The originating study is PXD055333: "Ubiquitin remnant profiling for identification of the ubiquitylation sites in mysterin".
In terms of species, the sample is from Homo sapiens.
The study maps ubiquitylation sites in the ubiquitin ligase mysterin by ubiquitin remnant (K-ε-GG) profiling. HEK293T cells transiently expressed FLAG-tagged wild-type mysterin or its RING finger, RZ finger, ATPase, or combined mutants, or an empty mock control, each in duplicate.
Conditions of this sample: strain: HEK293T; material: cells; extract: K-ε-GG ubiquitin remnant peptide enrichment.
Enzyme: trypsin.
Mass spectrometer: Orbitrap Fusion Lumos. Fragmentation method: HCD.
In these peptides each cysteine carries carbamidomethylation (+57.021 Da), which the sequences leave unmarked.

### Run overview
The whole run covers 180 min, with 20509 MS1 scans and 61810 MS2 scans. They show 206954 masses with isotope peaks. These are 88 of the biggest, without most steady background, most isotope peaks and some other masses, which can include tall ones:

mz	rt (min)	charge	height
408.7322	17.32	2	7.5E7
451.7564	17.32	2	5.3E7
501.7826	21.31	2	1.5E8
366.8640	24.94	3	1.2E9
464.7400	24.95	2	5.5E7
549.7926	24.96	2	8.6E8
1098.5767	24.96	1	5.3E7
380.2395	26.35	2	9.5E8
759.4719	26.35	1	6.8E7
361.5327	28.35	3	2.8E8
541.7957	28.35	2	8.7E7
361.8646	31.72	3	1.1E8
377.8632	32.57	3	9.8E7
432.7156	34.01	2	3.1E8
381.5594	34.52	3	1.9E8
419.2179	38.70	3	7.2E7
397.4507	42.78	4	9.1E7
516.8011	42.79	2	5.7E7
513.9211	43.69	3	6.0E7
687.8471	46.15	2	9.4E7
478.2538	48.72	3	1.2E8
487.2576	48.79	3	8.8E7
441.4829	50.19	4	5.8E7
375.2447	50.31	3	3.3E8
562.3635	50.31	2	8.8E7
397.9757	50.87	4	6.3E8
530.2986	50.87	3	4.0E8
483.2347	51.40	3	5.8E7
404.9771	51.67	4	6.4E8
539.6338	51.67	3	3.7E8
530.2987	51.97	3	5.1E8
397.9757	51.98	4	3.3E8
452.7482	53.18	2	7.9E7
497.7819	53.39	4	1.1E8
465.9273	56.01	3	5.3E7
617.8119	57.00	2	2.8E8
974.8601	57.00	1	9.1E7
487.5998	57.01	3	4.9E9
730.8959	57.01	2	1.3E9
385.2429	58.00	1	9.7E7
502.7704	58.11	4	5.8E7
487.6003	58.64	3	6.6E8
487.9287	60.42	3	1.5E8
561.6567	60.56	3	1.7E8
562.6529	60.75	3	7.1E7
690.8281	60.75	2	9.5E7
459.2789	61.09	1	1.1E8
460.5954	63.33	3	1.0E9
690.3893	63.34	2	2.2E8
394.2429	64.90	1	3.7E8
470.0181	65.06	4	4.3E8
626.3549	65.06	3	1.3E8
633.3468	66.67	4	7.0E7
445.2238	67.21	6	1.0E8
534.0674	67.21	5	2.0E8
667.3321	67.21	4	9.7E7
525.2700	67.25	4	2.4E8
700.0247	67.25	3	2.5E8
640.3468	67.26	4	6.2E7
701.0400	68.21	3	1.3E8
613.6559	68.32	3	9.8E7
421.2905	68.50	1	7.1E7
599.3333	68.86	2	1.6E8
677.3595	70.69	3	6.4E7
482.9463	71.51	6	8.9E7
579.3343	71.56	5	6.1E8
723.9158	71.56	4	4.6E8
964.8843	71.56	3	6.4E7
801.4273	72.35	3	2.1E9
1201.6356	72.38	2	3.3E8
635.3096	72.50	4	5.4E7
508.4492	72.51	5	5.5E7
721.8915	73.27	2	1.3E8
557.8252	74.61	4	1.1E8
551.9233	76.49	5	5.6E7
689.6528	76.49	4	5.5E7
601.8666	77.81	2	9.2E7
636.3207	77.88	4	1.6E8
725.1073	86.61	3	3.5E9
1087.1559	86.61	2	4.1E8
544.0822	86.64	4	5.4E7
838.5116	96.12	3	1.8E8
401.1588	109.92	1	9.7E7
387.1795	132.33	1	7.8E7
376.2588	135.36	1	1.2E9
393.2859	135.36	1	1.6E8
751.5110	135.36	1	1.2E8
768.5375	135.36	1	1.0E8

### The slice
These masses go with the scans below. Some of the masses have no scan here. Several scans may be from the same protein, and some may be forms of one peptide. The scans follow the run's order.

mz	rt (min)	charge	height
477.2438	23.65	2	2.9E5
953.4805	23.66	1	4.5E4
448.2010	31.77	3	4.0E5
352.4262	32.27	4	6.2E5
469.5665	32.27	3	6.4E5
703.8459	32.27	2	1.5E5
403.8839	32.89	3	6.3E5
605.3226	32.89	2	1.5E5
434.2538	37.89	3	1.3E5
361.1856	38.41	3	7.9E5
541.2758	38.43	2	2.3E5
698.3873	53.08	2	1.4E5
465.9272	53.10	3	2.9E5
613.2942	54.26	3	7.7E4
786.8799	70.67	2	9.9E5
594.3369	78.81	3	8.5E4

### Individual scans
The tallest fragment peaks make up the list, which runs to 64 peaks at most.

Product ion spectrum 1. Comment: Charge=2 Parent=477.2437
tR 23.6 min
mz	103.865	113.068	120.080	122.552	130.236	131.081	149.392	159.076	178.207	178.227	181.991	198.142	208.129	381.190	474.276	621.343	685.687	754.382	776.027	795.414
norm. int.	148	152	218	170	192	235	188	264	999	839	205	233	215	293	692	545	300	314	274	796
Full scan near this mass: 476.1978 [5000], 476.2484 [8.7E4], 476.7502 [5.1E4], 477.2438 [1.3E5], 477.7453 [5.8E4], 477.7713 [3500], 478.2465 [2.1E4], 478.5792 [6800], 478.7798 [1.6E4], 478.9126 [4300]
Ions assigned: 474.276 y3 +GK(gg)R, 621.343 y4 +F, 795.414 y6 +SS, 159.076 b2 +GT, 131.081 a2, 120.080 F immonium
Interpretation: GTSSFGK(gg)R
Confidence: 90%
Source protein: Large ribosomal subunit protein eL37 (RPL37, P61927)

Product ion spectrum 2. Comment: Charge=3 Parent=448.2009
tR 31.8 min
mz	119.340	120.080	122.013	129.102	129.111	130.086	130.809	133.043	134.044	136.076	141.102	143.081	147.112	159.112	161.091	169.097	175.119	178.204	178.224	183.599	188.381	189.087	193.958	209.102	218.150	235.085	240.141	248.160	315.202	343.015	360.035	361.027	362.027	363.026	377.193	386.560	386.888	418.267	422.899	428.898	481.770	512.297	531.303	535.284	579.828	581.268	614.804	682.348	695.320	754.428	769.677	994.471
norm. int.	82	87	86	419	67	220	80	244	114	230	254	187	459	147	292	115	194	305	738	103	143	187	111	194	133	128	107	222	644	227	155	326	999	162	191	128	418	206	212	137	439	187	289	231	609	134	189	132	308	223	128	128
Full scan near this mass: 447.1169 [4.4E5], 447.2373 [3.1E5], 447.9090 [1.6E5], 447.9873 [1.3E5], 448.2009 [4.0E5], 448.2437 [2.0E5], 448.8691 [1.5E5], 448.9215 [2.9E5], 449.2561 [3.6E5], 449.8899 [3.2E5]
Ions assigned: 147.112 y1 +K, 218.150 y2 +A, 315.202 y3 +P, 535.284 y5 +GY, 695.320 y6 +C, 994.471 y8 +GK(gg), 189.087 b2 +ST, 129.102 y1-H2O, 130.086 y1-NH3, 161.091 a2, 133.043 C(cam) immonium, 136.076 Y immonium
Interpretation: STCGK(gg)CGYPAK
Confidence: 99%
Source protein: Large ribosomal subunit protein eL37 (RPL37, P61927)

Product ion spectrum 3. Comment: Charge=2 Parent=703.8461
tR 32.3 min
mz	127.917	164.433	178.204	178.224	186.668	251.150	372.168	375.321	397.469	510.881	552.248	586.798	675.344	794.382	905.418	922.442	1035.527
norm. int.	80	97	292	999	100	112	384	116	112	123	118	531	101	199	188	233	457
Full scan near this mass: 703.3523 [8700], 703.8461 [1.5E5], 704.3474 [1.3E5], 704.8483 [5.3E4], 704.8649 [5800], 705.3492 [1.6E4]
Ions assigned: 552.248 y5, 794.382 y6 +K(gg), 922.442 y7 +Q, 1035.527 y8 +L, 586.798 y9++ +H, 372.168 b3 +AYH, 905.418 y7-NH3, 251.150 HL internal
Interpretation: AYHLQK(gg)STCGK
Confidence: 95%
Source protein: Large ribosomal subunit protein eL37 (RPL37, P61927)

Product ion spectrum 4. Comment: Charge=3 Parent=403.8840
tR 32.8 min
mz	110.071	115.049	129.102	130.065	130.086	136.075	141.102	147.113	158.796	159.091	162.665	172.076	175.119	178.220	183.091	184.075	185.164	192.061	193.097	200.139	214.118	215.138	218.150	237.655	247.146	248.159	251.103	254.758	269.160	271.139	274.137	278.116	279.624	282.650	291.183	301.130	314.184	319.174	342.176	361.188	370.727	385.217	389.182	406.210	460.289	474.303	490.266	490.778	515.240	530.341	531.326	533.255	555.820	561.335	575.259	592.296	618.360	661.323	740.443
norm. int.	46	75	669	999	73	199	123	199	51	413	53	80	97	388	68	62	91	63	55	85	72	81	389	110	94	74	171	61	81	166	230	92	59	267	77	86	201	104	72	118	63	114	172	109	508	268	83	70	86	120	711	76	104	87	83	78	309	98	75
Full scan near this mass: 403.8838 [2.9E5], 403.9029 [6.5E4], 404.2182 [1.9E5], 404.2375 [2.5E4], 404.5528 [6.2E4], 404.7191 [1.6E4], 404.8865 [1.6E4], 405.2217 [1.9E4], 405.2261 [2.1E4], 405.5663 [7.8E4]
Ions assigned: 147.113 y1 +K, 218.150 y2 +A, 460.289 y3 +K(gg), 531.326 y4 +A, 618.360 y5 +S, 361.188 y8+++ +YNW, 406.210 b3 +KYN, 592.296 b4 +W, 129.102 y1-H2O, 130.086 y1-NH3, 200.139 y2-H2O, 389.182 b3-NH3, 575.259 b4-NH3, 136.075 Y immonium, 159.091 W immonium
Interpretation: KYNWSAK(gg)AK
Confidence: 99%
Source protein: Large ribosomal subunit protein eL37 (RPL37, P61927)

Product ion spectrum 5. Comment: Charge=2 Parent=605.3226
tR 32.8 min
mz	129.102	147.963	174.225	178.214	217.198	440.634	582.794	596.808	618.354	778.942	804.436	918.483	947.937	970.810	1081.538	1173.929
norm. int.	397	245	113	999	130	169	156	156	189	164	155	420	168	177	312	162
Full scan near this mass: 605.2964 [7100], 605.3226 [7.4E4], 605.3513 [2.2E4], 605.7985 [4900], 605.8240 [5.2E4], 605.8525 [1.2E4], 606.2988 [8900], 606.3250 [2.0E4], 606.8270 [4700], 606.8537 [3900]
Ions assigned: 618.354 y5, 804.436 y6 +W, 918.483 y7 +N, 1081.538 y8 +Y, 129.102 y1-H2O, 596.808 prec-NH3++
Interpretation: KYNWSAK(gg)AK
Confidence: 80%
Lower-ranked matches: KYNWSAKAK(gg) (confidence 20%)
The doubt is over which residue is modified.
Source protein: Large ribosomal subunit protein eL37 (RPL37, P61927)

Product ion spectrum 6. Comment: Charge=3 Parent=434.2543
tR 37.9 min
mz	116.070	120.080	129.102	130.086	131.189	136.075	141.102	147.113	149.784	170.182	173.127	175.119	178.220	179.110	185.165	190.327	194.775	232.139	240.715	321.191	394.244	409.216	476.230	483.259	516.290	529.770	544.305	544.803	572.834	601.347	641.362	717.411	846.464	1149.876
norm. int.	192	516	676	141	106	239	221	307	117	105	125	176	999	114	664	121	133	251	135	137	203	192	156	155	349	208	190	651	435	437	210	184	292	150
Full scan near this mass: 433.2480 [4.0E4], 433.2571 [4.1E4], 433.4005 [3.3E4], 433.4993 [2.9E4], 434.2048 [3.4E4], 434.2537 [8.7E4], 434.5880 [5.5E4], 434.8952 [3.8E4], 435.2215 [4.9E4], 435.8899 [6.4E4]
Ions assigned: 147.113 y1 +K, 476.230 y4 +EAE, 717.411 y6 +KI, 846.464 y7 +E, 544.803 y8++ +K(gg), 601.347 y9++ +L, 129.102 y1-H2O, 130.086 y1-NH3, 185.165 a2
Interpretation: VLK(gg)EKIEAEK
Confidence: 95%
Source protein: UV excision repair protein RAD23 homolog A (RAD23A, P54725)

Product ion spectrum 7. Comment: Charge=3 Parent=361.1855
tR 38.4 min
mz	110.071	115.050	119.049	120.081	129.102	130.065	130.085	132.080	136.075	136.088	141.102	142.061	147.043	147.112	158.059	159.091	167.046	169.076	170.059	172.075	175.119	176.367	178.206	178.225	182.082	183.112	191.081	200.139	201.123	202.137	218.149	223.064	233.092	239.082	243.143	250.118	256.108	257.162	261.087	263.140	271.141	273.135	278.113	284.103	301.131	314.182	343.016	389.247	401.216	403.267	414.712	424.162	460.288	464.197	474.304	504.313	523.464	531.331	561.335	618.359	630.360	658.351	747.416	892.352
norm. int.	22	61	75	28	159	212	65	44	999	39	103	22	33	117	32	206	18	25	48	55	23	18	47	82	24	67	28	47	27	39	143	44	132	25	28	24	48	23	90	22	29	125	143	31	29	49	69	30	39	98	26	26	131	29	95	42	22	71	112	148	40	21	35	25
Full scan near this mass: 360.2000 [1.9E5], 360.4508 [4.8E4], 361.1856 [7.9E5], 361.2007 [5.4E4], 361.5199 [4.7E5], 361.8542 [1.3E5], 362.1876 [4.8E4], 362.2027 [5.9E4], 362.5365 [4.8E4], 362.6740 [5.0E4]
Against scan 4, this peptide measures about 128.10 Da lighter. The peaks in common include scan 4's y1, y2, y3, y4 and y5. Shifted by that mass: scan 4's b3 to 278.113 (b2 here), b4 to 464.197 (b3 here).
Ions assigned: 147.112 y1 +K, 218.149 y2 +A, 460.288 y3 +K(gg), 531.331 y4 +A, 618.359 y5 +S, 278.113 b2 +YN, 464.197 b3 +W, 129.102 y1-H2O, 130.085 y1-NH3, 200.139 y2-H2O, 201.123 y2-NH3, 261.087 b2-NH3, 250.118 a2, 273.135 NW-CO internal, 301.131 NW internal, 314.182 AK(gg) internal, 401.216 SAK(gg) internal, 136.075 Y immonium, 159.091 W immonium
Interpretation: YNWSAK(gg)AK
Confidence: 99%
Source protein: Large ribosomal subunit protein eL37 (RPL37, P61927)

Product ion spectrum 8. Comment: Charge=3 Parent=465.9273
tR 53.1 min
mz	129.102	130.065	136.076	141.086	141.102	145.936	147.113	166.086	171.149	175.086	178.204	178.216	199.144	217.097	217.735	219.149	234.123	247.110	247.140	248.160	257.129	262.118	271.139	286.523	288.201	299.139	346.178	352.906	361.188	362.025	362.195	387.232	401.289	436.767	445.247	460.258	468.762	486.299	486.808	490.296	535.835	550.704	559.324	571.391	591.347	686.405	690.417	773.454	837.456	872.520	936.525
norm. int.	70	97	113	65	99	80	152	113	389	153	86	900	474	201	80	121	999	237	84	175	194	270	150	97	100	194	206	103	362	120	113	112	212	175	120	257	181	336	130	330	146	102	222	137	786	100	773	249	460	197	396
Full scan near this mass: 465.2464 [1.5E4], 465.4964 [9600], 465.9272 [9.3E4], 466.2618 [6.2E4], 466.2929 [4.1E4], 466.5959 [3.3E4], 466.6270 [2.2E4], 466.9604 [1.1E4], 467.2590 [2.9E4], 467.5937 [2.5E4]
Ions assigned: 147.113 y1 +K, 248.160 y2 +T, 490.296 y3 +K(gg), 591.347 y4 +T, 690.417 y5 +V, 837.456 y6 +M(ox), 936.525 y7 +V, 468.762 y7++, 262.118 b2 +NF, 361.188 b3 +V, 460.258 b4 +V, 559.324 b5 +V, 129.102 y1-H2O, 773.454 y6-CH4SO, 872.520 y7-CH4SO, 436.767 y7-CH4SO++, 234.123 a2, 171.149 VV-CO internal, 199.144 VV internal, 247.110 VM(ox) internal, 346.178 VVM(ox) internal, 445.247 VVVM(ox) internal
Interpretation: NFVVVM(ox)VTK(gg)TK
Confidence: 99%
Source protein: UV excision repair protein RAD23 homolog A (RAD23A, P54725)

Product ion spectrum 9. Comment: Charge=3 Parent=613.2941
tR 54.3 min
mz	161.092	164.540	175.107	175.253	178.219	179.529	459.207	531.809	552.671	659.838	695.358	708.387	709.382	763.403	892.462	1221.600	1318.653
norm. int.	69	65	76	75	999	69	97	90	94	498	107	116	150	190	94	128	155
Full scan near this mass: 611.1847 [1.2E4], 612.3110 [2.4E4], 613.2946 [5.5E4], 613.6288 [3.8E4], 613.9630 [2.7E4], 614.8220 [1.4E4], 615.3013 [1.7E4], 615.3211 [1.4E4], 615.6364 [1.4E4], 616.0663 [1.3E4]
Ions assigned: 763.403 y7, 892.462 y8 +E, 1221.600 y10 +SK(gg), 1318.653 y11 +P, 659.838 y11++, 695.358 y12++ +A, 175.107 a2
Interpretation: TTDMAPSK(gg)ETEMALAK
Confidence: 90%
Source protein: Microtubule-associated protein 4 (MAP4, P27816)

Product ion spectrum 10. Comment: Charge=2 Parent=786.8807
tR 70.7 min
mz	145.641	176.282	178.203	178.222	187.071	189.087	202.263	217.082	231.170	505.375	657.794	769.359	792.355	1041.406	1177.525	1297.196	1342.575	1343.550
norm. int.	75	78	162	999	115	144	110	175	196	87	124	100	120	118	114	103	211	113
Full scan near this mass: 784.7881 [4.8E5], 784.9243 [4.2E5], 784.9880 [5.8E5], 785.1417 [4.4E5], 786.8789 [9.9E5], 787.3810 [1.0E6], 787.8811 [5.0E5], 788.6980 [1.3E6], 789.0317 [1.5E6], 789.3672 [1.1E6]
Ions assigned: 231.170 y2 +LV, 217.082 b2 +SE, 792.355 b6, 1342.575 b11, 1177.525 b10-H2O, 189.087 a2
Interpretation: SEGEFK(gg)QTSSFLV
Confidence: 90%
Source protein: Junctional adhesion molecule A (F11R, Q9Y624)

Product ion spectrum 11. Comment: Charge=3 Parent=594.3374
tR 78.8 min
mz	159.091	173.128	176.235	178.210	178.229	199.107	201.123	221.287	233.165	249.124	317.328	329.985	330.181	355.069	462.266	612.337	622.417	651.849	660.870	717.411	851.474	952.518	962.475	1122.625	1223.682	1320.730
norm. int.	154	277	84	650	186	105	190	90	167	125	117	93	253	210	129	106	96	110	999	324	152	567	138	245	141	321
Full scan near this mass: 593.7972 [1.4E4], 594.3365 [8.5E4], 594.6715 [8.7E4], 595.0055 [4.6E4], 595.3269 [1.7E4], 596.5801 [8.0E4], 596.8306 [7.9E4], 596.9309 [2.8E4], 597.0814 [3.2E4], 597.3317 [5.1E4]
Ions assigned: 462.266 y4, 851.474 y6 +FK(gg), 952.518 y7 +T, 1122.625 y9 +GI, 1223.682 y10 +T, 612.337 y10++, 1320.730 y11 +P, 660.870 y11++, 717.411 y12++ +L, 201.123 b2 +VT, 330.181 b3-H2O, 651.849 b11-NH3++, 173.128 a2, 199.107 PT internal, 249.124 TF internal
Interpretation: VTFLPTGITFK(gg)SVTR
Confidence: 99%
Source protein: Junctional adhesion molecule A (F11R, Q9Y624)

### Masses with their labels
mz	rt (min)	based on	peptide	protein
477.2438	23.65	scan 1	GTSSFGK(gg)R	RPL37
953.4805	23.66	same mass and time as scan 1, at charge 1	GTSSFGK(gg)R	RPL37
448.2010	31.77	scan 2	STCGK(gg)CGYPAK	RPL37
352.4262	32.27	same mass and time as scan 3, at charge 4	AYHLQK(gg)STCGK	RPL37
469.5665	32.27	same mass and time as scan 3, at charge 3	AYHLQK(gg)STCGK	RPL37
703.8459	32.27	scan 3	AYHLQK(gg)STCGK	RPL37
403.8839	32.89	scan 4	KYNWSAK(gg)AK	RPL37
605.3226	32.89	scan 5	KYNWSAK(gg)AK (site uncertain)	RPL37
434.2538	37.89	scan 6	VLK(gg)EKIEAEK	RAD23A
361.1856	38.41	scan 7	YNWSAK(gg)AK	RPL37
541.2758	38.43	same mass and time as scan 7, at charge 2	YNWSAK(gg)AK	RPL37
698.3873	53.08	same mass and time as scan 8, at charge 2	NFVVVM(ox)VTK(gg)TK	RAD23A
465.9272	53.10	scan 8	NFVVVM(ox)VTK(gg)TK	RAD23A
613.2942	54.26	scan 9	TTDMAPSK(gg)ETEMALAK	MAP4
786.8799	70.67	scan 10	SEGEFK(gg)QTSSFLV	F11R
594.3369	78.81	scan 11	VTFLPTGITFK(gg)SVTR	F11R

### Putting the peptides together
- Scans 1, 2, 3, 4, 5 and 7: 5 peptides of Large ribosomal subunit protein eL37 (RPL37, P61927). These scans cover residues 4-11, 26-42 and 46-54 of its 97 residues.
- Scans 6 and 8: 2 peptides of UV excision repair protein RAD23 homolog A (RAD23A, P54725). These scans cover residues 27-36 and 70-80 of its 363 residues.
- Scans 10 and 11: 2 peptides of Junctional adhesion molecule A (F11R, Q9Y624). These scans cover residues 87-101 and 287-299 of its 299 residues.